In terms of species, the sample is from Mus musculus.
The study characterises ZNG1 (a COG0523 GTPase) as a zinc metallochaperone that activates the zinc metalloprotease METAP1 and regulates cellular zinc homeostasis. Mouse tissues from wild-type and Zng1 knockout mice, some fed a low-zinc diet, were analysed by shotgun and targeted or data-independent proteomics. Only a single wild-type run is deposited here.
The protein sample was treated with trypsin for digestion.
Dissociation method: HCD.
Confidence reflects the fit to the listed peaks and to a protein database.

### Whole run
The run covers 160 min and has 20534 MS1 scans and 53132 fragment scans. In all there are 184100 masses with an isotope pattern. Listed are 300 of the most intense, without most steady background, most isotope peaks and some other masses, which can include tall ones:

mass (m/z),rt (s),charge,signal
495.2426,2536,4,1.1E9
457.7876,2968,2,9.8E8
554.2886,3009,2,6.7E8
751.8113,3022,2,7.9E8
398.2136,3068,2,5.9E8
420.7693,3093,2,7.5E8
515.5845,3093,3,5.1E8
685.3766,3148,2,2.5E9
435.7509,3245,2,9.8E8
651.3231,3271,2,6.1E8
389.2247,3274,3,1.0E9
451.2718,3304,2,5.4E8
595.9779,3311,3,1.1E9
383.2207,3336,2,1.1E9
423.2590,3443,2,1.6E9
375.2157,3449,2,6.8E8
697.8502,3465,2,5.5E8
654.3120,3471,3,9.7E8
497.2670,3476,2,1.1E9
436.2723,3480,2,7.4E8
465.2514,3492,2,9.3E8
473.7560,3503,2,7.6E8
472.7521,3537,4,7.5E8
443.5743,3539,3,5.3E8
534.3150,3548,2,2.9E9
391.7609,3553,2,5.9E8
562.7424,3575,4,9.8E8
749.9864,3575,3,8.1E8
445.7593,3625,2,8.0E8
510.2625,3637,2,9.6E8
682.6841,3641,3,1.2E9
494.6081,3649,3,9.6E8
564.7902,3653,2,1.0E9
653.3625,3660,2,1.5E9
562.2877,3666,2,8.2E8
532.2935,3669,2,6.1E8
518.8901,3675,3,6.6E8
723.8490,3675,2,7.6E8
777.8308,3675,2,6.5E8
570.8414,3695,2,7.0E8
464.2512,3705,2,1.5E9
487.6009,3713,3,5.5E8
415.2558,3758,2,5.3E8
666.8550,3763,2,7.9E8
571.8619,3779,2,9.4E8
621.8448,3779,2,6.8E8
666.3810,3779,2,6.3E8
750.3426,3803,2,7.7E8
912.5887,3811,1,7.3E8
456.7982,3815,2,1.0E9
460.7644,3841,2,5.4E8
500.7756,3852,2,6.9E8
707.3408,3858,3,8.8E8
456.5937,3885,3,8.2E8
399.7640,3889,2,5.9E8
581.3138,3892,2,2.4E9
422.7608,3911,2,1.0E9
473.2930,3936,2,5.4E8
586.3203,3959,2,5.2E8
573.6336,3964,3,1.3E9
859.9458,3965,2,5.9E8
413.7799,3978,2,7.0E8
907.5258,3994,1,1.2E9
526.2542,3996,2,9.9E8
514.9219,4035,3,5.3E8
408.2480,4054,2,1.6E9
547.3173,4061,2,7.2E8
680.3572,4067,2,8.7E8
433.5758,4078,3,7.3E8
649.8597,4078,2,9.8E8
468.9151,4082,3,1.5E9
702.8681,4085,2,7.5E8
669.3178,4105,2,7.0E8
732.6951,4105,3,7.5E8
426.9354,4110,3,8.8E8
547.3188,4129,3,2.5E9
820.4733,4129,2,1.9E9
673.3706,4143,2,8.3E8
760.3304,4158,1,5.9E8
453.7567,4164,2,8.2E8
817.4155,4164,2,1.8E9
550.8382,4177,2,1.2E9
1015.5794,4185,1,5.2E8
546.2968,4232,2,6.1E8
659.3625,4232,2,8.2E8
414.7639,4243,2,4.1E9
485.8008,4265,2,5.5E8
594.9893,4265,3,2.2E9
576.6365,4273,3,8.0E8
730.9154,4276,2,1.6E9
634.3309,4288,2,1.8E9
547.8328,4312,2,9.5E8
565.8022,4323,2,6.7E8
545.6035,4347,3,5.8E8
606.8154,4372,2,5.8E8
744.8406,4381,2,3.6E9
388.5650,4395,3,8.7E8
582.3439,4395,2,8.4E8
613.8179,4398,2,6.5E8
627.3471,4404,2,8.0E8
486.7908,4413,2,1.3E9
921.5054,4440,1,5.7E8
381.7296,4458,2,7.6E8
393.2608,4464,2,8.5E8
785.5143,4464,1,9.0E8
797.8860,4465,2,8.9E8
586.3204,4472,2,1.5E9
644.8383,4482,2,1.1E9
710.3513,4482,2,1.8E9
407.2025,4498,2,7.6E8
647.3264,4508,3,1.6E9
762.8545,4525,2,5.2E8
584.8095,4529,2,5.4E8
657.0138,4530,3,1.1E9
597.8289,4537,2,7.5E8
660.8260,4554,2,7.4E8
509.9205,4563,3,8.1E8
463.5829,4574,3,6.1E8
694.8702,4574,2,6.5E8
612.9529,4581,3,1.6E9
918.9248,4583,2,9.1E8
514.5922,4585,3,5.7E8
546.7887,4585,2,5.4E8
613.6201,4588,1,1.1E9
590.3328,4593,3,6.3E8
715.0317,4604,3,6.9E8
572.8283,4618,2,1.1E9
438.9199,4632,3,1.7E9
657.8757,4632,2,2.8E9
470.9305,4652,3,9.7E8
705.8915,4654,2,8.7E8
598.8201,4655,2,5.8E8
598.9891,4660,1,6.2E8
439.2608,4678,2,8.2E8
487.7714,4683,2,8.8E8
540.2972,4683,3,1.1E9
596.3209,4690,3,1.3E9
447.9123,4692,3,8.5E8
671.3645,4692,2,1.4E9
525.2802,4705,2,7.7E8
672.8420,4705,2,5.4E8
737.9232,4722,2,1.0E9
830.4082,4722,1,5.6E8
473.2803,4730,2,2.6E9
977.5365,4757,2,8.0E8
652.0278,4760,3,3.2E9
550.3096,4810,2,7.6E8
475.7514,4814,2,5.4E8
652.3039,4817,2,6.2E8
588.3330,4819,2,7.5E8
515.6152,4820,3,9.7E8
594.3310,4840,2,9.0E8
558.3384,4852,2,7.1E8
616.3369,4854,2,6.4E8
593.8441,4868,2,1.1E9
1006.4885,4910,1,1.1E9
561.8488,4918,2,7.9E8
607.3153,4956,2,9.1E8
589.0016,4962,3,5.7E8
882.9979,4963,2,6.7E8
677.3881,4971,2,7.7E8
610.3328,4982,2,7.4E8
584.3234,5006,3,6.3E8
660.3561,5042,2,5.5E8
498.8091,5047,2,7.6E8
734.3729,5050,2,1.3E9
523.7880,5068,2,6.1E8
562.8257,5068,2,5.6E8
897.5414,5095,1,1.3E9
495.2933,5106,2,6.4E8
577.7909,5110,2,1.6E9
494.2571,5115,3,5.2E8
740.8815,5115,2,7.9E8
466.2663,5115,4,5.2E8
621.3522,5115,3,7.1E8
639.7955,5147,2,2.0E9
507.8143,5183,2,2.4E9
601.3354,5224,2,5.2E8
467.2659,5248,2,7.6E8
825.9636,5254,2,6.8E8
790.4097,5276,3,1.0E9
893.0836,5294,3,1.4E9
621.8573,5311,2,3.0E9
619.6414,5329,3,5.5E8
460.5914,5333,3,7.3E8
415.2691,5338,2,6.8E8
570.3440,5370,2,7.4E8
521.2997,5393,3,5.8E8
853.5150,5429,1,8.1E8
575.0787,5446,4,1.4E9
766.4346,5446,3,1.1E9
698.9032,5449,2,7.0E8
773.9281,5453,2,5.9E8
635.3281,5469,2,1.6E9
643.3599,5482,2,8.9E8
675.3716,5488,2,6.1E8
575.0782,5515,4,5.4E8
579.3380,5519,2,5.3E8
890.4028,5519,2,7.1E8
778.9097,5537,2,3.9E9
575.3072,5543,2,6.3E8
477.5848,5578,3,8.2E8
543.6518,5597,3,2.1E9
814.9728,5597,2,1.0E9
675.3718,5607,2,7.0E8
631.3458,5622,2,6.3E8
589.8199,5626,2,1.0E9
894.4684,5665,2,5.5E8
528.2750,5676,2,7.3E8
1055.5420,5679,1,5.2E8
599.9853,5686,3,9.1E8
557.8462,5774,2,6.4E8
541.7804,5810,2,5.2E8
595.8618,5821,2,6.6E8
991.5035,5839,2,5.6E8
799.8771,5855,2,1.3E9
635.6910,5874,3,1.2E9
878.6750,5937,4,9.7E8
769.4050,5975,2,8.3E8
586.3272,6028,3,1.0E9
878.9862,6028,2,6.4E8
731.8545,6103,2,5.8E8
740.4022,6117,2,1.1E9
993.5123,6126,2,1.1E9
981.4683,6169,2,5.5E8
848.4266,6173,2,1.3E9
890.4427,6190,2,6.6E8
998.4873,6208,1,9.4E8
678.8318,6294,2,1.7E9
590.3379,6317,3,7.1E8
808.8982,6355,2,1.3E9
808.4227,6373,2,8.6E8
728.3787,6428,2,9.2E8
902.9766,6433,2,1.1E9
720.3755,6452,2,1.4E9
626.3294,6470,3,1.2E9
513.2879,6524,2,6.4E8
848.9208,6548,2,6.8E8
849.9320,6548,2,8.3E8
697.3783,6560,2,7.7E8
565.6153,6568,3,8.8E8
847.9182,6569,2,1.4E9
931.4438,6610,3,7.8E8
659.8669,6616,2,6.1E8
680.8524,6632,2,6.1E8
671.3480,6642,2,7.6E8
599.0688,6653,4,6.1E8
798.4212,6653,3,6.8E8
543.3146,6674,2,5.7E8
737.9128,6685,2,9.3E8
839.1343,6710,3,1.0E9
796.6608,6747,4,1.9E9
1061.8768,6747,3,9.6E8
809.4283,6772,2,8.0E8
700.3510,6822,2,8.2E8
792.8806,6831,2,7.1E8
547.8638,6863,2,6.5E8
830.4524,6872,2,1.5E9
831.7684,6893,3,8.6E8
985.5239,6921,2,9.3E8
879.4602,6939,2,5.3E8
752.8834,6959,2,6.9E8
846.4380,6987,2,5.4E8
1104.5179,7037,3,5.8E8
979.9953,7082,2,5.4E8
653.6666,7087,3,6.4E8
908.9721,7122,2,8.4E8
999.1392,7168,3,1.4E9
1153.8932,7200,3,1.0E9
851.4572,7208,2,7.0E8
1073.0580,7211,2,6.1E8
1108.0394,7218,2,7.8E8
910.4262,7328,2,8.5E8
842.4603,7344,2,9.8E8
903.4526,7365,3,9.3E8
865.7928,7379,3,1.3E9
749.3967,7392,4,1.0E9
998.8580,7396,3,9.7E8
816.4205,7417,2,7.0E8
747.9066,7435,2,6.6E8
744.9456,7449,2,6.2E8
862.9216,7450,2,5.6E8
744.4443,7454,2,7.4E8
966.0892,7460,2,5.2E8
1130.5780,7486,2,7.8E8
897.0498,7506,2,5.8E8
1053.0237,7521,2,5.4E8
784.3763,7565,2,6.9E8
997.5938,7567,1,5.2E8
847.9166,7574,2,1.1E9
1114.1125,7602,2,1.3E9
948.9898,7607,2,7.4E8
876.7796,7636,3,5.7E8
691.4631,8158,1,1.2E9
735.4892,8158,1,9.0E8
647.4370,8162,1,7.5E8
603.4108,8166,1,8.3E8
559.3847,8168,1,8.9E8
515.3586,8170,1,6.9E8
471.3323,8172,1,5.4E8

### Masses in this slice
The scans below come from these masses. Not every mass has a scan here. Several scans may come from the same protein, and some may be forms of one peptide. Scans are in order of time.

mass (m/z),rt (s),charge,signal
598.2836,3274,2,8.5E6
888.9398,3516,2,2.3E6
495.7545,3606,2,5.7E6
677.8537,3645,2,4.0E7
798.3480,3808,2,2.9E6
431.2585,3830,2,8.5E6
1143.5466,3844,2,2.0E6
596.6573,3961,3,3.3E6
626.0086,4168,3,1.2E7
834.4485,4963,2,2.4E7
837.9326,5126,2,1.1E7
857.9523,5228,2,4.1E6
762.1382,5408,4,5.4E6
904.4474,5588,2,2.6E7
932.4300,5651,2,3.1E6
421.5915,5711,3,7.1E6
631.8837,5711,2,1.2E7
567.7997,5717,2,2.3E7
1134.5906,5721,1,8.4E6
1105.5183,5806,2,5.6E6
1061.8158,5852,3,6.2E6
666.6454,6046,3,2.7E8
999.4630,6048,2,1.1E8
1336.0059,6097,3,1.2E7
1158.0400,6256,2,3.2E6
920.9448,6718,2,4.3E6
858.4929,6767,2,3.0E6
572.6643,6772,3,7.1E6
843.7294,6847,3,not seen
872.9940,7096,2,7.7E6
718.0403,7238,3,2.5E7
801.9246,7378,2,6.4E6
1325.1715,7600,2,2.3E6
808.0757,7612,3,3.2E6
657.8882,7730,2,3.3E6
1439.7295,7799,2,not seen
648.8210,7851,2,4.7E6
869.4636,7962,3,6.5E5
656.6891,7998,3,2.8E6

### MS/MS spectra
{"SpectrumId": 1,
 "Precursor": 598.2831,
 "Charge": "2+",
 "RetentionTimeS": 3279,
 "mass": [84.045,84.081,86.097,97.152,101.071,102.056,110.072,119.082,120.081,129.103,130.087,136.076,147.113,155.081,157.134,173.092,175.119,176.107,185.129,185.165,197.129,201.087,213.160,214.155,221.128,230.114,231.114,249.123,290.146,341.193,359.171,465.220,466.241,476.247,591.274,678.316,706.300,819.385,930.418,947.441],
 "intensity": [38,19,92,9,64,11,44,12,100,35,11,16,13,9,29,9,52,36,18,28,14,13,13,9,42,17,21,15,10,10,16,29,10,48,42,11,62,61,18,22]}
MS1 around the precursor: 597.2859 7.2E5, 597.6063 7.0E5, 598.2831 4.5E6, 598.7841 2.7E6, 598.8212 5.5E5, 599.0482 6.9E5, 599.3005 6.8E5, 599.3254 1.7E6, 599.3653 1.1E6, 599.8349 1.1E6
Peptide: FTQLDDSVDR
Assignment confidence: 99%
Could also be: none close
Protein: Nitric oxide synthase-interacting protein (Nosip, Q9D6T0)
Assigned peaks: 84.05 Q-NH3 immonium, 86.10 L/I immonium, 101.07 Q immonium, 120.08 F immonium, 175.12 y1, 221.13 a2, 230.11 internal-TQ, 231.11 b2-H2O, 249.12 b2, 290.15 y2, 359.17 b3-H2O, 465.22 y8-H2O^2, 476.25 y4, 591.27 y5, 706.30 y6, 819.39 y7, 930.42 y8-NH3, 947.44 y8

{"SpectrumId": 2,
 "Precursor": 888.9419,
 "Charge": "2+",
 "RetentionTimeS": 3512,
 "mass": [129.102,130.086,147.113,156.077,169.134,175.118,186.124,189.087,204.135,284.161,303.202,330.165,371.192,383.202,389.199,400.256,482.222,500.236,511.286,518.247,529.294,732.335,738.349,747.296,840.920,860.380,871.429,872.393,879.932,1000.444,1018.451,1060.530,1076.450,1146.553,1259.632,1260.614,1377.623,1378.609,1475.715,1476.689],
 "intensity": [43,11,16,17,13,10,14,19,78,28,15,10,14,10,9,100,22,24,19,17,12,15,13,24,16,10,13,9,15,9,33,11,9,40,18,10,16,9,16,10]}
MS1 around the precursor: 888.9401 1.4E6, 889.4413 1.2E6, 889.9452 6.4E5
Peptide: STISEIKEC[Carbamidomethyl]AEEPVGK
Assignment confidence: 99%
Could also be: none close
Protein: Golgi apparatus protein 1 (Glg1, Q61543)
Assigned peaks: 129.10 y1-H2O, 130.09 y1-NH3, 147.11 y1, 186.12 y2-H2O, 189.09 b2, 204.14 y2, 284.16 b3-H2O, 303.20 y3, 330.17 internal-ISE, 371.19 b4-H2O, 389.20 b4, 400.26 y4, 500.24 b5-H2O, 511.29 y5-H2O, 518.25 b5, 529.29 y5, 738.35 y13^2, 872.39 y8-NH3, 879.93 prec-H2O^2, 1000.44 y9-H2O, 1018.45 y9, 1146.55 y10, 1259.63 y11, 1377.62 b12, 1475.72 y13

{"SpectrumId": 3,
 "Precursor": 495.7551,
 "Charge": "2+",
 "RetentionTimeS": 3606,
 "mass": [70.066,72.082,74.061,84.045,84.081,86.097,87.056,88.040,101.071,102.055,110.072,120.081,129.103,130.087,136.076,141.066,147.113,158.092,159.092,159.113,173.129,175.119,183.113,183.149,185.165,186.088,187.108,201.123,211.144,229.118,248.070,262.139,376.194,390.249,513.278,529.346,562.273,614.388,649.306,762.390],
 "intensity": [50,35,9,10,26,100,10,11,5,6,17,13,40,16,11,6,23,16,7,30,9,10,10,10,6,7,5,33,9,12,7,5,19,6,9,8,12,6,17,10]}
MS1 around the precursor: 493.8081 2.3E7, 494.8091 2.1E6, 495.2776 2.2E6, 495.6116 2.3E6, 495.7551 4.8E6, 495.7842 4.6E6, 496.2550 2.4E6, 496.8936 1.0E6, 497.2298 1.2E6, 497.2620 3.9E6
Peptide: EVLSWGSGR
Assignment confidence: 99%
Could also be: none close
Protein: Ataxin-2 (Atxn2, O70305)
Assigned peaks: 72.08 V immonium, 84.05 E-H2O immonium, 86.10 L/I immonium, 102.06 a1, 158.09 y1-NH3, 159.09 W immonium, 175.12 y1, 201.12 a2, 229.12 b2, 376.19 y4, 562.27 y5, 649.31 y6, 762.39 y7

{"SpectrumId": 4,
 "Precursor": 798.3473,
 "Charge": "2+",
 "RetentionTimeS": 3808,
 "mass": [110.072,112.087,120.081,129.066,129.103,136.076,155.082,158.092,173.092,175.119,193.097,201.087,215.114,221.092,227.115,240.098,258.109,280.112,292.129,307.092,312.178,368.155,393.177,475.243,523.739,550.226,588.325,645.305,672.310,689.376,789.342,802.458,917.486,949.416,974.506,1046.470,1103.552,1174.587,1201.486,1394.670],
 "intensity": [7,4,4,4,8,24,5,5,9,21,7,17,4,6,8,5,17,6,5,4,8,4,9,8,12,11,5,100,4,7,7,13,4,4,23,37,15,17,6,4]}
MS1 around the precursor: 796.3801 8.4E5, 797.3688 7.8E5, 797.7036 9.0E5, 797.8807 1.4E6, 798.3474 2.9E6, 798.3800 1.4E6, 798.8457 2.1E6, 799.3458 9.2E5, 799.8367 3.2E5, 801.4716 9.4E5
Peptide: [Formyl]-YDSRPGGYGYGYGR
Assignment confidence: 35%
Could also be: other (prob. 65%)
Protein: RNA-binding protein 3 (Rbm3, O89086), if the peptide is right
Assigned peaks: 112.09 R-NH3 immonium, 136.08 Y immonium, 155.08 internal-PG, 158.09 y1-NH3, 175.12 y1, 193.10 internal-GY-CO, 215.11 y2-NH3, 221.09 internal-GY, 307.09 b2, 523.74 y10^2, 550.23 b4, 645.31 y12^2, 672.31 y6, 789.34 prec-H2O^2, 949.42 y9, 1046.47 y10, 1201.49 b11

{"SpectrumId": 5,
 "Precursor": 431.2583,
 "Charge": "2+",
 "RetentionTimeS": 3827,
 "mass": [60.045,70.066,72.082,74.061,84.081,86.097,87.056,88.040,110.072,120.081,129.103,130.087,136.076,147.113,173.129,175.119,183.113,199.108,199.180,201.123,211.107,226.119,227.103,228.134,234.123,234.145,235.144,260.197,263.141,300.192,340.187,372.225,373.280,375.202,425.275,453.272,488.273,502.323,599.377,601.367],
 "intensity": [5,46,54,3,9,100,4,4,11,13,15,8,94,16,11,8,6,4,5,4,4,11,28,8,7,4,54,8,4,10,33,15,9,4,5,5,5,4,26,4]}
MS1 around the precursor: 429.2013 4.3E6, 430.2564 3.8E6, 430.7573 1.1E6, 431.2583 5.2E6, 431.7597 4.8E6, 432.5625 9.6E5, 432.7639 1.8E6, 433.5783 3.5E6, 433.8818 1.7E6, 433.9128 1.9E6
Peptide: VYPELLK
Assignment confidence: 99%
Could also be: none close
Protein: Dynein axonemal assembly factor 5 (Dnaaf5, B9EJR8)
Assigned peaks: 70.07 P immonium, 72.08 V immonium, 84.08 K-NH3 immonium, 86.10 L/I immonium, 129.10 y1-H2O, 130.09 y1-NH3, 136.08 Y immonium, 147.11 y1, 199.11 internal-PE-CO, 227.10 internal-PE, 235.14 a2, 260.20 y2, 263.14 b2, 300.19 y5^2, 340.19 internal-PEL, 373.28 y3, 453.27 internal-PELL, 502.32 y4, 599.38 y5

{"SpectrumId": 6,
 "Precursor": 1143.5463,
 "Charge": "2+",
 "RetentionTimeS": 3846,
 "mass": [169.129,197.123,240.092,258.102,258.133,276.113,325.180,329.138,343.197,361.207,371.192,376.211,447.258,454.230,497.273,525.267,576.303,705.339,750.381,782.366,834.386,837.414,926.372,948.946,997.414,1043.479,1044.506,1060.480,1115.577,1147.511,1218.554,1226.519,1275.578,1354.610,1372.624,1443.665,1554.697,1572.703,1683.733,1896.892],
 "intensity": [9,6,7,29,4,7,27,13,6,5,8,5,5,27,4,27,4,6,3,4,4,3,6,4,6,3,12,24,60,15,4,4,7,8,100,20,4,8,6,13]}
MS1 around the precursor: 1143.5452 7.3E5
Peptide: TSSIPVQEAPGASPEEEEATQK via the M+1 peak
Assignment confidence: 99%
Could also be: none close
Protein: Uncharacterized protein C6orf132 homolog (Q91Z58)
Assigned peaks: 371.19 b4-H2O, 447.26 y4, 454.23 internal-PVQE, 525.27 internal-PVQEA, 576.30 y5, 705.34 y6, 834.39 y7, 948.95 y18^2, 1060.48 y9, 1147.51 y10, 1218.55 y11, 1275.58 y12, 1354.61 y13-H2O, 1372.62 y13, 1443.67 y14, 1554.70 y15-H2O, 1572.70 y15, 1683.73 y16-NH3, 1896.89 y18

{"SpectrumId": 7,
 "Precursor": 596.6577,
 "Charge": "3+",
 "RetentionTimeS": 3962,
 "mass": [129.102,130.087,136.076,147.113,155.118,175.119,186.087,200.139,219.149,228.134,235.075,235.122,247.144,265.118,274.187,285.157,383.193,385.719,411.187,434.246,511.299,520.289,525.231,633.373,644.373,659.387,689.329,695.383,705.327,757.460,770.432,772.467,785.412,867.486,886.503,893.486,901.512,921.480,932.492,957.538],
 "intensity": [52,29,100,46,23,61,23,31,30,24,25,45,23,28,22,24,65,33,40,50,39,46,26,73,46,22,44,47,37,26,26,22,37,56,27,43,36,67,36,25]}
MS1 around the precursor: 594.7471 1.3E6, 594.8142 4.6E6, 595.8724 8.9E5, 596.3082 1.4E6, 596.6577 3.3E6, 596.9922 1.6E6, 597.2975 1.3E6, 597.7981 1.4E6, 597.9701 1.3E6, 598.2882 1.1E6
Peptide: RSPLGPSPEPHLTFPR
Assignment confidence: 90%
Could also be: none close
Protein: Uncharacterized protein C6orf132 homolog (Q91Z58)
Assigned peaks: 175.12 y1, 385.72 y6^2, 411.19 internal-PSPE, 434.25 y7^2, 511.30 b5, 520.29 y4, 633.37 y5, 695.38 b7, 770.43 y6, 867.49 y7, 893.49 a9, 921.48 b9

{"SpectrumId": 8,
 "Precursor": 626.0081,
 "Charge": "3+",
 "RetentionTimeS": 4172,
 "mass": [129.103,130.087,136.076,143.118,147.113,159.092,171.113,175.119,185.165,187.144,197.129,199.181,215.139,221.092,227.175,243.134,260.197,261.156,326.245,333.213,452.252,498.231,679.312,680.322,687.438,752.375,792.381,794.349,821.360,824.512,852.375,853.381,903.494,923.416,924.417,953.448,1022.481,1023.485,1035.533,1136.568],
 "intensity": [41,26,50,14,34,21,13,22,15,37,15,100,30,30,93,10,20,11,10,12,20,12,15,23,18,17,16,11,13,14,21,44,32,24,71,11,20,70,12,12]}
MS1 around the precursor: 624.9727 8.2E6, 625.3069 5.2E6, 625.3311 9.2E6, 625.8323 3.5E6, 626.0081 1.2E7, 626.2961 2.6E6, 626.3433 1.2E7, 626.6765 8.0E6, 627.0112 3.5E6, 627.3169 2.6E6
Peptide: LTASHGEWAVHSVQLLK
Assignment confidence: 90%
Could also be: none close
Protein: Dynein axonemal assembly factor 5 (Dnaaf5, B9EJR8)
Assigned peaks: 129.10 y1-H2O, 130.09 y1-NH3, 147.11 y1, 159.09 W immonium, 187.14 y3^2, 197.13 b2-H2O, 215.14 b2, 260.20 y2, 687.44 y6, 752.38 b14^2, 953.45 b9
Probable second peptide in the scan: ILVAGDTMDSVK/2 at m/z 624.83, with 227.18 b2, 326.25 b3, 333.21 y3, 852.38 y8, 923.42 y9, 1022.48 y10

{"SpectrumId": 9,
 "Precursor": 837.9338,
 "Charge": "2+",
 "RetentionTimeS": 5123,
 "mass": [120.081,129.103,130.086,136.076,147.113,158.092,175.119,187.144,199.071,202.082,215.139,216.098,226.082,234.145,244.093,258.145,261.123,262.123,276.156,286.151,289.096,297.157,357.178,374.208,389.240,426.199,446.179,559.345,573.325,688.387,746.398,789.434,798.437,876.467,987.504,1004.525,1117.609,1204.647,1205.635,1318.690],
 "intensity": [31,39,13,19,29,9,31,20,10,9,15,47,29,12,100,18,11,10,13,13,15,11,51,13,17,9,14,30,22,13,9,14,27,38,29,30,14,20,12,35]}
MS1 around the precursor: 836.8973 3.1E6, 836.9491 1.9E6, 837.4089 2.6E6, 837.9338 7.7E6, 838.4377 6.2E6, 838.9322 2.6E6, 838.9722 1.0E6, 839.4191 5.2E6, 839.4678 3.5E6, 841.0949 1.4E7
Peptide: NEINSIQSTEGLLEK
Assignment confidence: 99%
Could also be: none close
Protein: Mediator of RNA polymerase II transcription subunit 17 (Med17, Q8VCD5)
Assigned peaks: 129.10 y1-H2O, 130.09 y1-NH3, 147.11 y1, 202.08 internal-NS, 216.10 a2, 226.08 b2-H2O, 244.09 b2, 258.15 y2-H2O, 276.16 y2, 357.18 b3, 389.24 y3, 559.35 y5, 688.39 y6, 789.43 y7, 876.47 y8, 987.50 y9-NH3, 1004.53 y9, 1117.61 y10, 1204.65 y11, 1318.69 y12

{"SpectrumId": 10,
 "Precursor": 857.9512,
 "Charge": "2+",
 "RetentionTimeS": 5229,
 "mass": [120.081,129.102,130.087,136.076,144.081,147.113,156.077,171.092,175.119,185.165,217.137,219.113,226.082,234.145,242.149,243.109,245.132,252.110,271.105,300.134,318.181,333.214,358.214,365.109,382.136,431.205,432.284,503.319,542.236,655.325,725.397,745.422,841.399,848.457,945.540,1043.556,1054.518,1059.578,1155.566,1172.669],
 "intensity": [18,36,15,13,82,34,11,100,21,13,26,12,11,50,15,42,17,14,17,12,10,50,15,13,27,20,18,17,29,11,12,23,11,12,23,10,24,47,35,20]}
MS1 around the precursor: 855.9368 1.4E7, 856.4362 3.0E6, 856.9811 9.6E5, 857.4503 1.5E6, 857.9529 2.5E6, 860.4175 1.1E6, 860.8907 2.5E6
Peptide: WNNQLNSLNQAVVSK
Assignment confidence: 99%
Could also be: none close
Protein: a variant or close relative of COP9 signalosome complex subunit 2 (Cops2, P61202)
Assigned peaks: 129.10 y1-H2O, 130.09 y1-NH3, 147.11 y1, 234.15 y2, 333.21 y3, 432.28 y4, 503.32 y5, 745.42 y7, 945.54 y9, 1059.58 y10, 1172.67 y11

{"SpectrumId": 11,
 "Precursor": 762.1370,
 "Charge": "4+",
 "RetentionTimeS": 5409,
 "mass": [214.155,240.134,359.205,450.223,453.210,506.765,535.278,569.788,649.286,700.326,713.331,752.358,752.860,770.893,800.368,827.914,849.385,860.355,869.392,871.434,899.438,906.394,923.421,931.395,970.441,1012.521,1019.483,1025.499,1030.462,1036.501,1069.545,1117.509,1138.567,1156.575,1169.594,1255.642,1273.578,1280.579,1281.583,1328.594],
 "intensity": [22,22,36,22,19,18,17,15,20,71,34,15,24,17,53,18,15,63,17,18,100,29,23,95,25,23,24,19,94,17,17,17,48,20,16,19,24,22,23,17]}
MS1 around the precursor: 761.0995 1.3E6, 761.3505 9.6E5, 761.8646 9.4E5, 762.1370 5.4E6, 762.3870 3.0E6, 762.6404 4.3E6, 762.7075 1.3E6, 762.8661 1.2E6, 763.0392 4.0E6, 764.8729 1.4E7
Peptide: QGSLHVGDEILEINGTNVTNHSVDQLQK
Assignment confidence: 60%
Could also be: other (prob. 40%)
Protein: 55 kDa erythrocyte membrane protein (Mpp1, P70290), if the peptide is right
Assigned peaks: 453.21 b9-H2O^2, 770.89 y14^2, 827.91 y15^2, 906.39 b9-NH3, 923.42 b9, 1019.48 b10-NH3, 1036.50 b10, 1169.59 y10

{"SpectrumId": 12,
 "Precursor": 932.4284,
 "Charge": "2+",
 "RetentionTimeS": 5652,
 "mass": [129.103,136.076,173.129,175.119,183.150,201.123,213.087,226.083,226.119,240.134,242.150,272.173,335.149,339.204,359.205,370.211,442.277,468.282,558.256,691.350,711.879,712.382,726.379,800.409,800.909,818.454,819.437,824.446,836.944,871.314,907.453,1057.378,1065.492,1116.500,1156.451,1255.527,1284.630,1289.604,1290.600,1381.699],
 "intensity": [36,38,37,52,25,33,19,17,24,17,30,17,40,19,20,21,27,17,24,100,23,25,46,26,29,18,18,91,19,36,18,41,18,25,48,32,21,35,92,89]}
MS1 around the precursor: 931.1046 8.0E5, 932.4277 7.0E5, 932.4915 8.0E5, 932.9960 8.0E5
Peptide: SLENEPQNMMESLSPR via the M+2 peak
Assignment confidence: 65%
Could also be: other (prob. 35%)
Protein: Pleckstrin homology-like domain family B member 2 (Phldb2, Q8K1N2), if the peptide is right
Assigned peaks: 173.13 a2, 175.12 y1, 201.12 b2, 272.17 y2, 359.21 y3, 1289.60 y11, 1290.60 y11 13C

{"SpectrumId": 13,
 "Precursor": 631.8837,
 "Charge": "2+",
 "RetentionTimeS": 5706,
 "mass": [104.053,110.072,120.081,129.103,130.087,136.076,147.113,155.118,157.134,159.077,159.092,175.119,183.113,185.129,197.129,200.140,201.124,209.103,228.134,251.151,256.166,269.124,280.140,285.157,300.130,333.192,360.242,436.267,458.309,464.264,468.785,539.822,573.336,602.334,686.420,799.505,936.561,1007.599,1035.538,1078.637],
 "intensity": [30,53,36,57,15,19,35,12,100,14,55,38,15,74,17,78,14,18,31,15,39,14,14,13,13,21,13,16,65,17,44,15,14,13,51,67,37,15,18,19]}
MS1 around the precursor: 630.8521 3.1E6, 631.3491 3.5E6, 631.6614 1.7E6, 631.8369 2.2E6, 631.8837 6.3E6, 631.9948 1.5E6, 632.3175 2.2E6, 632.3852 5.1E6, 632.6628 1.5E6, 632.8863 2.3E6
Peptide: ALAAHLLDLGLR
Assignment confidence: 99%
Could also be: none close
Protein: Dynein axonemal assembly factor 5 (Dnaaf5, B9EJR8)
Assigned peaks: 110.07 H immonium, 157.13 a2, 175.12 y1, 185.13 b2, 209.10 internal-AH, 251.15 internal-HL, 256.17 b3, 280.14 internal-AAH, 436.27 a5, 458.31 y4, 464.26 b5, 468.79 y8^2, 539.82 y10^2, 573.34 y5, 686.42 y6, 799.51 y7, 936.56 y8, 1007.60 y9, 1078.64 y10

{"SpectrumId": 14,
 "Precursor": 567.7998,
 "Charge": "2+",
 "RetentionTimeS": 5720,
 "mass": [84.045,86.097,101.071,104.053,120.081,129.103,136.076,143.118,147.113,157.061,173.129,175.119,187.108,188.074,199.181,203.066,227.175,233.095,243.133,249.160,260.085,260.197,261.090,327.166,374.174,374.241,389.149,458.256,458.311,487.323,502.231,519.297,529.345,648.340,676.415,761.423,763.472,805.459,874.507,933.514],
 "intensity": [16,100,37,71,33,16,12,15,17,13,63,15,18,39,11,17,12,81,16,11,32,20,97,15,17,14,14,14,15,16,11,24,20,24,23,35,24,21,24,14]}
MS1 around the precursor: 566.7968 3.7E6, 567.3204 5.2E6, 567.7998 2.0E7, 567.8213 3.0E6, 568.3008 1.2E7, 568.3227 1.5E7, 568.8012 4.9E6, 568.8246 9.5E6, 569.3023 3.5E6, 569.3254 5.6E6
Peptide: MEILEMQLK
Assignment confidence: 99%
Could also be: none close
Protein: Tropomyosin alpha-4 chain (Tpm4, Q6IRU2)
Assigned peaks: 84.05 E-H2O immonium, 86.10 L/I immonium, 101.07 Q immonium, 104.05 M immonium, 129.10 y1-H2O, 147.11 y1, 199.18 internal-IL-CO, 227.18 internal-IL, 233.10 a2, 243.13 internal-EI, 260.20 y2, 261.09 b2, 374.17 b3, 389.15 internal-EMQ, 502.23 internal-LEMQ, 519.30 y4, 648.34 y5, 761.42 y6, 874.51 y7
Probable second peptide in the scan: SLQEFAAVLR/2 at m/z 567.32, with 175.12 y1, 458.31 y4, 529.35 y5, 676.42 y6, 805.46 y7, 933.51 y8

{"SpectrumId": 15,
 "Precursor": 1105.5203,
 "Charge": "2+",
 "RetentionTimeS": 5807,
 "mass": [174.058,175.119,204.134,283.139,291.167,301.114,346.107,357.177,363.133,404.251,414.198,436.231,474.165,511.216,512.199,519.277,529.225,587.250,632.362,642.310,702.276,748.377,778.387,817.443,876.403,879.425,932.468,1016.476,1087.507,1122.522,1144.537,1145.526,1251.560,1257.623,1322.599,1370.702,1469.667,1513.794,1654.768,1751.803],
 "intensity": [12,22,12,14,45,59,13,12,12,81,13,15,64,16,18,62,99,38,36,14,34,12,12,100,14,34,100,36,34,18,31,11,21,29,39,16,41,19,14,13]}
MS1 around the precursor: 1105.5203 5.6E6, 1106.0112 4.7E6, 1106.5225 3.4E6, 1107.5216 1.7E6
Peptide: SATYC[Carbamidomethyl]EQLLQHMQTMAAAR
Assignment confidence: 90%
Could also be: none close
Protein: Dynein axonemal assembly factor 5 (Dnaaf5, B9EJR8)
Assigned peaks: 175.12 y1, 519.28 y5, 748.38 y7, 879.43 y8, 1016.48 y9, 1144.54 y10, 1257.62 y11, 1370.70 y12
Probable second peptide in the scan: AMLSGPGQFAENETNEVNFR/2 at m/z 1106.01, with 436.23 y3, 778.39 y6, 1122.52 y9, 1251.56 y10, 1322.60 y11, 1469.67 y12, 1751.80 y15

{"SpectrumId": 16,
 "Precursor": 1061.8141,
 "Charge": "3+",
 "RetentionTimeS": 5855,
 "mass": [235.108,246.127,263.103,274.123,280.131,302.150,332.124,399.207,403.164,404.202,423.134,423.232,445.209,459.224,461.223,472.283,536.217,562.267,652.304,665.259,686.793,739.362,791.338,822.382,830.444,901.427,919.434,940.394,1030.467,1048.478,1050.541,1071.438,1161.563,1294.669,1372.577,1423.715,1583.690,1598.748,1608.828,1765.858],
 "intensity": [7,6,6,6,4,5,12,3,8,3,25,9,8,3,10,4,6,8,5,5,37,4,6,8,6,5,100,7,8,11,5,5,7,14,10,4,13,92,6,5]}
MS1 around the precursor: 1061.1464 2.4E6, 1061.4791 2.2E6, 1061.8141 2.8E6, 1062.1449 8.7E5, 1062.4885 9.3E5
Peptide: not identified

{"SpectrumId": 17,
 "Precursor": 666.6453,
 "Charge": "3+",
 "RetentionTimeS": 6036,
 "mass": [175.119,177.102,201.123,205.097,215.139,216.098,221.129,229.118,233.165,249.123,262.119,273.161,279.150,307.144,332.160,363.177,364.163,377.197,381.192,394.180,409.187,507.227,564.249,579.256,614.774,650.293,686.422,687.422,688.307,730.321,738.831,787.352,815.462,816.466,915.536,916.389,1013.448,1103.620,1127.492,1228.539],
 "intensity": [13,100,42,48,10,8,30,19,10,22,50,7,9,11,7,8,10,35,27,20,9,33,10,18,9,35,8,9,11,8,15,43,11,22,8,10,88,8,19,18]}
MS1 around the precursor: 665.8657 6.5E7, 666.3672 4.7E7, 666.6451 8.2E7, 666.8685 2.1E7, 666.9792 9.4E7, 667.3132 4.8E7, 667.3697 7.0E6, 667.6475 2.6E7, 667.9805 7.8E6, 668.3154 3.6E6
Peptide: GFGFITFTNPEHASDAMR
Assignment confidence: 99%
Could also be: none close
Protein: RNA-binding protein 3 (Rbm3, O89086)
Assigned peaks: 175.12 y1, 177.10 a2, 205.10 b2, 215.14 internal-IT, 216.10 internal-TN, 221.13 internal-TF-CO, 249.12 internal-TF, 262.12 b3, 364.16 internal-PEH, 377.20 y3, 381.19 a4, 394.18 y7^2, 409.19 b4, 507.23 y9^2, 564.25 y10^2, 579.26 y5, 614.77 y11^2, 650.29 y6, 688.31 y12^2, 730.32 y13-NH3^2, 738.83 y13^2, 787.35 y7, 916.39 y8, 1013.45 y9, 1127.49 y10, 1228.54 y11

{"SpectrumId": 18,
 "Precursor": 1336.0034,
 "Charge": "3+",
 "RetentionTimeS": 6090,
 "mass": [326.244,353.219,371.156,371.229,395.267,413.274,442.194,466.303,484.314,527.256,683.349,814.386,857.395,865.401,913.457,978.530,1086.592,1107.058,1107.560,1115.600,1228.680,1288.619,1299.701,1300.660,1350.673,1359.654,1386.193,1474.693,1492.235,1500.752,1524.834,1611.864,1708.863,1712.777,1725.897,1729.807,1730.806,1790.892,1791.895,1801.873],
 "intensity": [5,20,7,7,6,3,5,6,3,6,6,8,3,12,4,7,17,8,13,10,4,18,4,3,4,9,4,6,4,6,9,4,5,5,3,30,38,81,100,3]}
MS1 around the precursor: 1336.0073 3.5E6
Peptide: TNTSSVTTTITQATATANTANTENSPQALHNSQFLLTR
Assignment confidence: 90%
Could also be: none close
Protein: E3 ubiquitin-protein ligase KCMF1 (Kcmf1, Q80UY2)
Assigned peaks: 978.53 y8, 1107.56 b11, 1115.60 y9, 1228.68 y10, 1299.70 y11, 1350.67 y25^2, 1386.19 y26^2, 1492.24 y28-NH3^2, 1500.75 y28^2, 1524.83 y13, 1611.86 y14, 1708.86 y32^2, 1725.90 y15

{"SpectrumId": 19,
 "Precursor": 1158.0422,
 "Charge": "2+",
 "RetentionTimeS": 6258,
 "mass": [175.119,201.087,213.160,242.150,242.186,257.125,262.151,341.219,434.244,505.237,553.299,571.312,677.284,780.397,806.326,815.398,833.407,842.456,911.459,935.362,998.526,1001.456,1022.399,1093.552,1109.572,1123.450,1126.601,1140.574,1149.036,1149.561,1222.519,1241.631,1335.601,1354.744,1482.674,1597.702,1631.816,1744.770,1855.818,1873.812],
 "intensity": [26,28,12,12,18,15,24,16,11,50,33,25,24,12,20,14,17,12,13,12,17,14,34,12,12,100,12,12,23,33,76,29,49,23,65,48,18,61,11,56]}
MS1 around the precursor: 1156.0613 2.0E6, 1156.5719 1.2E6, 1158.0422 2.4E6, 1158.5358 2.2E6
Peptide: EALKEFDFLVTSEEGDNESR
Assignment confidence: 99%
Could also be: none close
Protein: Striatin (Strn, O55106)
Assigned peaks: 175.12 y1, 201.09 b2, 213.16 internal-LV, 242.19 internal-LK, 262.15 y2, 505.24 y4, 553.30 b5-H2O, 571.31 b5, 677.28 y6, 806.33 y7, 815.40 b7-H2O, 833.41 b7, 1001.46 y17^2, 1022.40 y9, 1093.55 b9, 1123.45 y10, 1149.04 prec-H2O^2, 1222.52 y11, 1335.60 y12, 1482.67 y13, 1597.70 y14, 1744.77 y15, 1873.81 y16

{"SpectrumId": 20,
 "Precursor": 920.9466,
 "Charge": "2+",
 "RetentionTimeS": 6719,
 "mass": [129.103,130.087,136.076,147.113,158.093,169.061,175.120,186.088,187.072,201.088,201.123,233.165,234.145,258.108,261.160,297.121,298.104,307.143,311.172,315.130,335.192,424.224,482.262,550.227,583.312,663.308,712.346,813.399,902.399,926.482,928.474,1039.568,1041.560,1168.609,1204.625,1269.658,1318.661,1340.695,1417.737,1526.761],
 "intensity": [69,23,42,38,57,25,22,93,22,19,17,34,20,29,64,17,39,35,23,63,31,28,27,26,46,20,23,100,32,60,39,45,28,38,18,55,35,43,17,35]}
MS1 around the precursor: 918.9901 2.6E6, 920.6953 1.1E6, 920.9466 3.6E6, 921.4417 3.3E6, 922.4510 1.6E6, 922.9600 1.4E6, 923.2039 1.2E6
Peptide: NAEGEATELITETFTSK
Assignment confidence: 99%
Could also be: none close
Protein: General transcription and DNA repair factor IIH helicase/translocase subunit XPB (Ercc3, P49135)
Assigned peaks: 129.10 y1-H2O, 130.09 y1-NH3, 147.11 y1, 158.09 a2, 169.06 b2-NH3, 186.09 b2, 187.07 internal-EG, 201.09 internal-AE, 234.15 y2, 258.11 internal-AEG, 297.12 b3-H2O, 298.10 b3-NH3, 315.13 b3, 335.19 y3, 482.26 y4, 583.31 y5, 712.35 y6, 813.40 y7, 926.48 y8, 1039.57 y9, 1168.61 y10, 1269.66 y11, 1340.70 y12, 1526.76 y14

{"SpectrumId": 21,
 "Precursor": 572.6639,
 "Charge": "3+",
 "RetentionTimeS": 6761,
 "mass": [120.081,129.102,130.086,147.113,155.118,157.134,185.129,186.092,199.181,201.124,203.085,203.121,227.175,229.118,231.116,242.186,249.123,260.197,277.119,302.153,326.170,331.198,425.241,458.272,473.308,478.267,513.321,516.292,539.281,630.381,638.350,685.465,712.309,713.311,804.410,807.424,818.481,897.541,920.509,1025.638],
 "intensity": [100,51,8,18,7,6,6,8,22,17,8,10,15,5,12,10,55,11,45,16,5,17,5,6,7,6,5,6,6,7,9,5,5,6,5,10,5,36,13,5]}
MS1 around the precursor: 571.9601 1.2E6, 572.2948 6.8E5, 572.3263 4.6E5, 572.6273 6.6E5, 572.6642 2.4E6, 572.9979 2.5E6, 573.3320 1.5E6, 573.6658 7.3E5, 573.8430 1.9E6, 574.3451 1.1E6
Peptide: FEVMALKPDLVNVIK
Assignment confidence: 99%
Could also be: none close
Protein: DNA polymerase alpha catalytic subunit (Pola1, P33609)
Assigned peaks: 120.08 F immonium, 129.10 y1-H2O, 130.09 y1-NH3, 147.11 y1, 157.13 internal-AL-CO, 185.13 internal-AL, 201.12 internal-EV-CO, 203.09 internal-MA, 203.12 internal-VM-CO, 229.12 internal-EV, 231.12 internal-VM, 242.19 y2-H2O, 249.12 a2, 260.20 y2, 277.12 b2, 302.15 internal-VMA, 326.17 internal-PDL, 425.24 internal-PDLV, 473.31 y4, 513.32 y9^2, 539.28 internal-PDLVN, 638.35 internal-PDLVNV, 685.47 y6, 897.54 y8, 1025.64 y9

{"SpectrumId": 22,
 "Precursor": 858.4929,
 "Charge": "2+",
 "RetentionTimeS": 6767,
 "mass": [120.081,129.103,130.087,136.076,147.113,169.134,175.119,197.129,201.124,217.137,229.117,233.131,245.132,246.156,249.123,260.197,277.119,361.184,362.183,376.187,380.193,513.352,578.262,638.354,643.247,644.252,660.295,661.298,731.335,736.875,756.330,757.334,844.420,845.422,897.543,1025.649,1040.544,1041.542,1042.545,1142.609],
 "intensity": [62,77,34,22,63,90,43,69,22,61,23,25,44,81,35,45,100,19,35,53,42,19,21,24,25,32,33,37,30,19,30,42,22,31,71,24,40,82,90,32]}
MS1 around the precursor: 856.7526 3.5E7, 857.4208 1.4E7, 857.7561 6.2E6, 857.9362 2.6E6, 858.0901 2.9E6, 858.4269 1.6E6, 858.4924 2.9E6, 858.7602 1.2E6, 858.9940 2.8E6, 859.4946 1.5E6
Same neutral mass as scan 21, in a different charge state and at about the same time. The peaks in common include scan 21's b2, y1, y2 and y8.
Peptide: FEVMALKPDLVNVIK
Assignment confidence: 99%
Could also be: none close
Protein: DNA polymerase alpha catalytic subunit (Pola1, P33609)
Assigned peaks: 120.08 F immonium, 129.10 y1-H2O, 130.09 y1-NH3, 147.11 y1, 249.12 a2, 260.20 y2, 277.12 b2, 376.19 b3, 578.26 b5, 638.35 internal-PDLVNV, 897.54 y8

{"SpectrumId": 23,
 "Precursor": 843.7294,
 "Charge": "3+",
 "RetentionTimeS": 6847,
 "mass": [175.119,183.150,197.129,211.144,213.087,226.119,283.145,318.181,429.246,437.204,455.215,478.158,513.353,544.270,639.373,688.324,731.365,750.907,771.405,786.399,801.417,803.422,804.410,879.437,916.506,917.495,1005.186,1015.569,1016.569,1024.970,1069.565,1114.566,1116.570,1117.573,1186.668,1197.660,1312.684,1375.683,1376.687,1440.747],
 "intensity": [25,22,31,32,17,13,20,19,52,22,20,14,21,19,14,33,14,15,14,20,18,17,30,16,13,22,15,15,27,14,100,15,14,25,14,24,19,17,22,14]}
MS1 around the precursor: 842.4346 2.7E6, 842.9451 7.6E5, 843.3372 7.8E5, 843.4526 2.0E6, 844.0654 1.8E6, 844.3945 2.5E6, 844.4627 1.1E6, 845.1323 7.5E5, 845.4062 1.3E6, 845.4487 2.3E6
Peptide: GLFYC[Carbamidomethyl]MWMQDKPLQQEELGR
Assignment confidence: 99%
Could also be: none close
Protein: Ribosomal RNA processing protein 1 homolog A (Rrp1, P56183)
Assigned peaks: 175.12 y1, 318.18 b3, 478.16 internal-C[Carbamidomethyl]MW, 731.37 y6, 786.40 y13^2, 879.44 y14^2, 1024.97 y16^2, 1069.57 y9, 1197.66 y10, 1312.68 y11, 1440.75 y12

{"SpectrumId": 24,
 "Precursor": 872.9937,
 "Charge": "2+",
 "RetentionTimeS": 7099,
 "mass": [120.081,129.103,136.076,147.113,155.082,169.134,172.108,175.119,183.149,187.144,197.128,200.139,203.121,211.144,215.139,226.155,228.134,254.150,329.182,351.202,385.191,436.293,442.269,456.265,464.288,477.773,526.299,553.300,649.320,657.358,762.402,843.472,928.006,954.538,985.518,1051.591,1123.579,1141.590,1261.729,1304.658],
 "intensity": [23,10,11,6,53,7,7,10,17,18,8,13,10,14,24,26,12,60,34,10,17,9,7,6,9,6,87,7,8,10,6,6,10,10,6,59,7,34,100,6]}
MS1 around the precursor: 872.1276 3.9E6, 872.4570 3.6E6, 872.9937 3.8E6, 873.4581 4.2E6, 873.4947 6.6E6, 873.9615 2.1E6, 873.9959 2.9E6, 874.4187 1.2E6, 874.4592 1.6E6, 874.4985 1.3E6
Peptide: MVPGVPLPPEIQLAQR
Assignment confidence: 90%
Could also be: none close
Protein: Ribosomal RNA processing protein 1 homolog A (Rrp1, P56183)
Assigned peaks: 175.12 y1, 203.12 a2, 254.15 internal-VPG, 351.20 internal-PGVP, 385.19 b4, 464.29 internal-PGVPL, 477.77 y8^2, 526.30 y9^2, 954.54 y8, 1051.59 y9, 1261.73 y11
Probable second peptide in the scan: TINLYPLTNYTFGTK/2 at m/z 873.46, with 147.11 y1, 215.14 b2, 329.18 b3, 442.27 b4, 553.30 y5, 1141.59 y10, 1304.66 y11

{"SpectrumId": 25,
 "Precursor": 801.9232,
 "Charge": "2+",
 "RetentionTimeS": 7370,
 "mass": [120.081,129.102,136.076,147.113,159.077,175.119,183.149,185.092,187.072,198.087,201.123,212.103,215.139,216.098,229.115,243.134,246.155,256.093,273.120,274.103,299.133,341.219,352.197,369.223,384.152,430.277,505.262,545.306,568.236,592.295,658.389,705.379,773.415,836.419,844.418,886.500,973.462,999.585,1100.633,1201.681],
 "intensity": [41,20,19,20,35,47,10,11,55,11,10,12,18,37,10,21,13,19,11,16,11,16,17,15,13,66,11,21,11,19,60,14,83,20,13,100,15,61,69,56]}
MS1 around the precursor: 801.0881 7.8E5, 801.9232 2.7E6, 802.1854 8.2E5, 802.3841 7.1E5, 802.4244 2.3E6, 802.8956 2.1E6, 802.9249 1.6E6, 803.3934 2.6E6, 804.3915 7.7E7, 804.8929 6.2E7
Peptide: DASQTTLLDLDALAR
Assignment confidence: 99%
Could also be: none close
Protein: Ubiquitin carboxyl-terminal hydrolase 34 (Usp34, Q6ZQ93)
Assigned peaks: 159.08 a2, 175.12 y1, 187.07 b2, 198.09 internal-SQ-H2O, 215.14 internal-TL, 216.10 internal-SQ, 246.16 y2, 256.09 b3-H2O, 274.10 b3, 384.15 b4-H2O, 430.28 y4, 545.31 y5, 658.39 y6, 773.42 y7, 886.50 y8, 999.59 y9, 1100.63 y10, 1201.68 y11

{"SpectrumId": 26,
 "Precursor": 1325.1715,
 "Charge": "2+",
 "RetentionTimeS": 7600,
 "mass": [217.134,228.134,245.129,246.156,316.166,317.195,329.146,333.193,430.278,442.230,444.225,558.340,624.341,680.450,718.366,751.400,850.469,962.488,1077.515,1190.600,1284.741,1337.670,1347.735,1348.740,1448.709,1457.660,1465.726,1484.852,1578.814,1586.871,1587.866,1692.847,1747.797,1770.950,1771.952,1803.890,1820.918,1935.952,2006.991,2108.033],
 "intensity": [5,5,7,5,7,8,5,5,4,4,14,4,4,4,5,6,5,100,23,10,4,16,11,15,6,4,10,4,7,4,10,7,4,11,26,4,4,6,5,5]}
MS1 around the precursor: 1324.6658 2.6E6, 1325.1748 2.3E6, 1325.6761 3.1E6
Peptide: VGAAELTADQNLQFIDPFC[Carbamidomethyl]QIAAR via the M+1 peak
Assignment confidence: 90%
Could also be: none close
Protein: Ribosomal RNA processing protein 1 homolog A (Rrp1, P56183)
Assigned peaks: 217.13 internal-PF-CO, 228.13 b3, 245.13 internal-PF, 246.16 y2, 317.20 y3, 329.15 internal-GAAE, 430.28 y4, 558.34 y5, 624.34 b7-H2O, 718.37 y6, 962.49 y8, 1077.52 y9, 1190.60 y10, 1337.67 y11, 1448.71 y12-NH3, 1465.73 y12, 1578.81 y13, 1692.85 y14, 1803.89 y15-NH3, 1820.92 y15, 1935.95 y16, 2006.99 y17, 2108.03 y18

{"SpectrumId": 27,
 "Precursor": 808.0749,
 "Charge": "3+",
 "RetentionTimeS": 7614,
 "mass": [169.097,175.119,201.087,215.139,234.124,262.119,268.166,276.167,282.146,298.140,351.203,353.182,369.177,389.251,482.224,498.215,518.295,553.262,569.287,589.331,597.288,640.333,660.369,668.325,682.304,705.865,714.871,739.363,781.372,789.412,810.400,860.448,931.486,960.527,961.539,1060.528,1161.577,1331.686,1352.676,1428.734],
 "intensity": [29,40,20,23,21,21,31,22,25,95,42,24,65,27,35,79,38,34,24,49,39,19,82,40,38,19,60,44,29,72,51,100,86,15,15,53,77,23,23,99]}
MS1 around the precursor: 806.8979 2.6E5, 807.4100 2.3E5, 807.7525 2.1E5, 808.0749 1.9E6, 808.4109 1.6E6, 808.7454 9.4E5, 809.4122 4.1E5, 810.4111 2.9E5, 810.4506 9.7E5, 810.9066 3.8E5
Peptide: [Acetyl]-AAPAEAEVAAAPGLTEAAEAAELTR
Assignment confidence: 99%
Could also be: none close
Protein: Dynein axonemal assembly factor 5 (Dnaaf5, B9EJR8)
Assigned peaks: 169.10 internal-AP, 175.12 y1, 201.09 internal-AE, 215.14 internal-LT, 268.17 internal-PGL, 276.17 y2, 282.15 b3, 298.14 internal-PAE, 353.18 b4, 369.18 internal-APAE, 389.25 y3, 482.22 b5, 518.30 y4, 553.26 b6, 589.33 y5, 597.29 internal-PAEAEV, 660.37 y6, 682.30 b7, 705.87 y14-H2O^2, 714.87 y14^2, 781.37 b8, 789.41 y7, 860.45 y8, 931.49 y9, 1060.53 y10, 1161.58 y11, 1331.69 y13, 1428.73 y14

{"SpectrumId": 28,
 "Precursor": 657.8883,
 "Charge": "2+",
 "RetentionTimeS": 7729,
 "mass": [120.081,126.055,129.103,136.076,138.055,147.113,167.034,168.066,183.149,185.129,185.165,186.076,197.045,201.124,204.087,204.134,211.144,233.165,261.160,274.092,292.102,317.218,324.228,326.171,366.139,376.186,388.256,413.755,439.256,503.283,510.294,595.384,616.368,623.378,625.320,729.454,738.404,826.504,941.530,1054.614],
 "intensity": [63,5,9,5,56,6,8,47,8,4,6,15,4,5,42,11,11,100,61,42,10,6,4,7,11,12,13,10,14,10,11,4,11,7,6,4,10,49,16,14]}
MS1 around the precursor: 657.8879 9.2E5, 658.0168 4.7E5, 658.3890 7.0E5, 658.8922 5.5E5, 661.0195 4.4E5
Peptide: IFLDPLLDALGK
Assignment confidence: 99%
Could also be: none close
Protein: tRNA (guanosine(18)-2'-O)-methyltransferase TARBP1 (Tarbp1, E9Q368)
Assigned peaks: 120.08 F immonium, 129.10 y1-H2O, 147.11 y1, 183.15 internal-PL-CO, 185.13 internal-AL, 204.13 y2, 211.14 internal-PL, 233.17 a2, 261.16 b2, 317.22 y3, 324.23 internal-PLL, 326.17 internal-LDP, 376.19 internal-FLD, 388.26 y4, 413.76 y8^2, 439.26 internal-LDPL, 503.28 y5, 510.29 internal-PLLDA, 616.37 y6, 623.38 internal-PLLDAL, 729.45 y7, 826.50 y8, 941.53 y9, 1054.61 y10

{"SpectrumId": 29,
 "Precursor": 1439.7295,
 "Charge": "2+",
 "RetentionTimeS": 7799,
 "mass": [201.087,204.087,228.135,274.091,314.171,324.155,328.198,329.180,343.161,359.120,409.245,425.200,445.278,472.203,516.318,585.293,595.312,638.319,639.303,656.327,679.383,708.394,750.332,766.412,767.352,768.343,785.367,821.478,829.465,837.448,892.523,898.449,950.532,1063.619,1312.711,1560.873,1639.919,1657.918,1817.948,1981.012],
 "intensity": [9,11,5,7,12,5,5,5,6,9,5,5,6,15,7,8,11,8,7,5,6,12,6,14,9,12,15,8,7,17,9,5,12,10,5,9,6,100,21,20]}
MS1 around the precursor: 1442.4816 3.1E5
Peptide: EAILNDEIYC[Carbamidomethyl]PPETAVLLASYAVQAK
Assignment confidence: 99%
Could also be: none close
Protein: Radixin (Rdx, P26043)
Assigned peaks: 201.09 b2, 228.14 internal-LN, 314.17 b3, 324.16 internal-PPE, 328.20 y3-H2O, 329.18 y3-NH3, 343.16 internal-LND, 359.12 internal-NDE, 409.25 b4-H2O, 445.28 y4, 472.20 internal-LNDE, 516.32 y5, 595.31 internal-PPETAV, 638.32 b6-H2O, 639.30 b6-NH3, 656.33 b6, 679.38 y6, 766.41 y7, 767.35 b7-H2O, 768.34 b7-NH3, 785.37 b7, 829.47 y16^2, 837.45 y8, 898.45 b8, 950.53 y9, 1063.62 y10, 1560.87 y15, 1639.92 y16-H2O, 1657.92 y16, 1817.95 y17, 1981.01 y18

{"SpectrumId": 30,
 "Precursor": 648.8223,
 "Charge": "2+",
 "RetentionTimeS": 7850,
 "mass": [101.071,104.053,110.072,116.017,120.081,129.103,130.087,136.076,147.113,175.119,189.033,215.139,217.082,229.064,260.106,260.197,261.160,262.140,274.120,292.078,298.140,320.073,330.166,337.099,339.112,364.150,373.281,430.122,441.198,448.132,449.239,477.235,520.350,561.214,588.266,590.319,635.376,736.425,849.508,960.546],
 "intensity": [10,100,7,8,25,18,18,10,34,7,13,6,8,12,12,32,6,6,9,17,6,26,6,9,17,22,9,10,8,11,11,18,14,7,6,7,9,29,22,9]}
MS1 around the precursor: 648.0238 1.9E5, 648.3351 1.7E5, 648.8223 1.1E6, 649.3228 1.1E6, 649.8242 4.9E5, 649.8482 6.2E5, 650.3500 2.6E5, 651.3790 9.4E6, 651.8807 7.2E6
Peptide: [Formyl]-C[Carbamidomethyl]MQLTDFILK
Assignment confidence: 90%
Could also be: none close
Protein: Large ribosomal subunit protein eL14 (Rpl14, Q9CR57)
Assigned peaks: 101.07 Q immonium, 104.05 M immonium, 120.08 F immonium, 129.10 y1-H2O, 130.09 y1-NH3, 147.11 y1, 189.03 b1, 215.14 internal-LT, 217.08 internal-TD, 260.11 internal-MQ, 260.20 y2, 261.16 internal-FI, 292.08 a2, 320.07 b2, 330.17 internal-LTD, 364.15 internal-TDF, 373.28 y3, 430.12 b3-H2O, 448.13 b3, 477.24 internal-LTDF, 520.35 y4, 561.21 b4, 635.38 y5, 736.43 y6, 849.51 y7, 960.55 y8-NH3

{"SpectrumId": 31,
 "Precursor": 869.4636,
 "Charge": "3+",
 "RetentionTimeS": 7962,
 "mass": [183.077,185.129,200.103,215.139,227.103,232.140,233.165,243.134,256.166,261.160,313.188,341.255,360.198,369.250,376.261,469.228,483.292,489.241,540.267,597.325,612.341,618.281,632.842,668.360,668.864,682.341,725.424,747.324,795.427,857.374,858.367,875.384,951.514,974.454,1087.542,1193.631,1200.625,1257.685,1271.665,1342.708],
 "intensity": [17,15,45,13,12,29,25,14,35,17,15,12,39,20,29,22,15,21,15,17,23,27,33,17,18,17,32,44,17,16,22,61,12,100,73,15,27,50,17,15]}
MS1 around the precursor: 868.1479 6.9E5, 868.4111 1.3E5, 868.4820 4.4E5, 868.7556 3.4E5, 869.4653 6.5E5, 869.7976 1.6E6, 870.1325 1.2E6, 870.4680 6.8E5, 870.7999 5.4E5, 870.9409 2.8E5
Peptide: AQLGLELPELEAAALLVQEEEGAGR
Assignment confidence: 99%
Could also be: none close
Protein: Protein SHQ1 homolog (Shq1, Q7TMX5)
Assigned peaks: 183.08 b2-NH3, 185.13 internal-AL, 200.10 b2, 215.14 internal-LE-CO, 227.10 internal-PE, 232.14 y2, 243.13 internal-LE, 256.17 internal-AAL, 313.19 b3, 360.20 y4, 369.25 internal-AALL, 469.23 internal-ELPE, 483.29 b5, 489.24 y5, 540.27 internal-PELEA, 612.34 b6, 618.28 y6, 725.42 b7, 747.32 y7, 857.37 y8-H2O, 858.37 y8-NH3, 875.38 y8, 951.51 b9, 974.45 y9, 1087.54 y10, 1193.63 b11, 1200.63 y11, 1271.67 y12, 1342.71 y13

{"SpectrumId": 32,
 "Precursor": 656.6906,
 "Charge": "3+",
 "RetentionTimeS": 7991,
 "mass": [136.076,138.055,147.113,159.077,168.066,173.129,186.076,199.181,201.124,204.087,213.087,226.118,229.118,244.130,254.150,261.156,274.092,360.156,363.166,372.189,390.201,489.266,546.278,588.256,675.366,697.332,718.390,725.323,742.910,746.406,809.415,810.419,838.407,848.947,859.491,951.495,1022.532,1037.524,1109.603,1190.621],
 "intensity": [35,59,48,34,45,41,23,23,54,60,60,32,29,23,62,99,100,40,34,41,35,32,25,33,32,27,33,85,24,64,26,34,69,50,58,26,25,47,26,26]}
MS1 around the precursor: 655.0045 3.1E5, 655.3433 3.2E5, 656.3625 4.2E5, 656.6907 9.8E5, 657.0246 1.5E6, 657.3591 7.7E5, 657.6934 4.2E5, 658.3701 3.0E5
Peptide: ASLPDFLDHIIASVVENK
Assignment confidence: 90%
Could also be: none close
Protein: Lysine-specific demethylase 3B (Kdm3b, Q6ZPY7)
Assigned peaks: 147.11 y1, 159.08 b2, 244.13 y2-NH3, 254.15 b3-H2O, 261.16 y2, 360.16 internal-PDF, 372.19 y3-H2O, 390.20 y3, 489.27 y4, 546.28 b10-H2O^2, 675.37 y6, 725.32 internal-PDFLDH, 742.91 y13^2, 746.41 y7, 848.95 y15^2, 859.49 y8

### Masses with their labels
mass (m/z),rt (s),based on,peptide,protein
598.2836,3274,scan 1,FTQLDDSVDR,Nosip
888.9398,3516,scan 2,STISEIKEC[Carbamidomethyl]AEEPVGK,Glg1
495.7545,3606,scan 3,EVLSWGSGR,Atxn2
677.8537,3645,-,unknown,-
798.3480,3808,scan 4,[Formyl]-YDSRPGGYGYGYGR (only a guess),"Rbm3, if the peptide is right"
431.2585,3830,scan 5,VYPELLK,Dnaaf5
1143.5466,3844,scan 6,TSSIPVQEAPGASPEEEEATQK via the M+1 peak,Uncharacterized protein C6orf132 homolog (Q91Z58)
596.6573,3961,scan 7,RSPLGPSPEPHLTFPR,Uncharacterized protein C6orf132 homolog (Q91Z58)
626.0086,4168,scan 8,LTASHGEWAVHSVQLLK,Dnaaf5
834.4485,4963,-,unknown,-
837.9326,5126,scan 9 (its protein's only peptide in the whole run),NEINSIQSTEGLLEK,Med17 (rests on one peptide)
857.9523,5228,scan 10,WNNQLNSLNQAVVSK,a variant or close relative of Cops2
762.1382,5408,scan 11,QGSLHVGDEILEINGTNVTNHSVDQLQK (uncertain),"Mpp1, if the peptide is right"
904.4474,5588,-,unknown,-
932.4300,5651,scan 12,SLENEPQNMMESLSPR via the M+2 peak (uncertain),"Phldb2, if the peptide is right"
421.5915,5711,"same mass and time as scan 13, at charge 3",ALAAHLLDLGLR,Dnaaf5
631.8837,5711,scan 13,ALAAHLLDLGLR,Dnaaf5
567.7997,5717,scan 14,MEILEMQLK,Tpm4
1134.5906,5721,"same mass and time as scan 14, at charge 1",MEILEMQLK,Tpm4
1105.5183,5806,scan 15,SATYC[Carbamidomethyl]EQLLQHMQTMAAAR,Dnaaf5
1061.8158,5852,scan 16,unknown,-
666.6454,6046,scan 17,GFGFITFTNPEHASDAMR,Rbm3
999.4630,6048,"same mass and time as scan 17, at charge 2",GFGFITFTNPEHASDAMR,Rbm3
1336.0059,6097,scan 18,TNTSSVTTTITQATATANTANTENSPQALHNSQFLLTR,Kcmf1
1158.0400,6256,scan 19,EALKEFDFLVTSEEGDNESR,Strn
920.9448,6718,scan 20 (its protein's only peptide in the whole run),NAEGEATELITETFTSK,Ercc3 (rests on one peptide)
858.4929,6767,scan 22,FEVMALKPDLVNVIK,Pola1
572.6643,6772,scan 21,FEVMALKPDLVNVIK,Pola1
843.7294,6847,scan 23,GLFYC[Carbamidomethyl]MWMQDKPLQQEELGR,Rrp1
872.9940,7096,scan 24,MVPGVPLPPEIQLAQR,Rrp1
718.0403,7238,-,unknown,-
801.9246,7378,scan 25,DASQTTLLDLDALAR,Usp34
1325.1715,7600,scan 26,VGAAELTADQNLQFIDPFC[Carbamidomethyl]QIAAR via the M+1 peak,Rrp1
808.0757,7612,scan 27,[Acetyl]-AAPAEAEVAAAPGLTEAAEAAELTR,Dnaaf5
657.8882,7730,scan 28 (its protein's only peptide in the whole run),IFLDPLLDALGK,Tarbp1 (rests on one peptide)
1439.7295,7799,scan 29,EAILNDEIYC[Carbamidomethyl]PPETAVLLASYAVQAK,Rdx
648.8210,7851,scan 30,[Formyl]-C[Carbamidomethyl]MQLTDFILK,Rpl14
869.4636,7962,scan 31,AQLGLELPELEAAALLVQEEEGAGR,Shq1
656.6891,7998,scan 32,ASLPDFLDHIIASVVENK,Kdm3b

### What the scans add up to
- Scans 5, 8, 13, 15 and 27: 5 peptides of Dynein axonemal assembly factor 5 (Dnaaf5, B9EJR8). These scans cover residues 2-26, 92-103, 568-584, 742-748 and 835-853 of its 853 residues.
- Scans 6 and 7: 2 peptides of Uncharacterized protein C6orf132 homolog (Q91Z58). These scans cover residues 280-295 and 307-328 of its 1206 residues.
- Scans 23, 24 and 26: 3 peptides of Ribosomal RNA processing protein 1 homolog A (Rrp1, P56183). These scans cover residues 1-16, 58-77 and 180-203 of its 494 residues.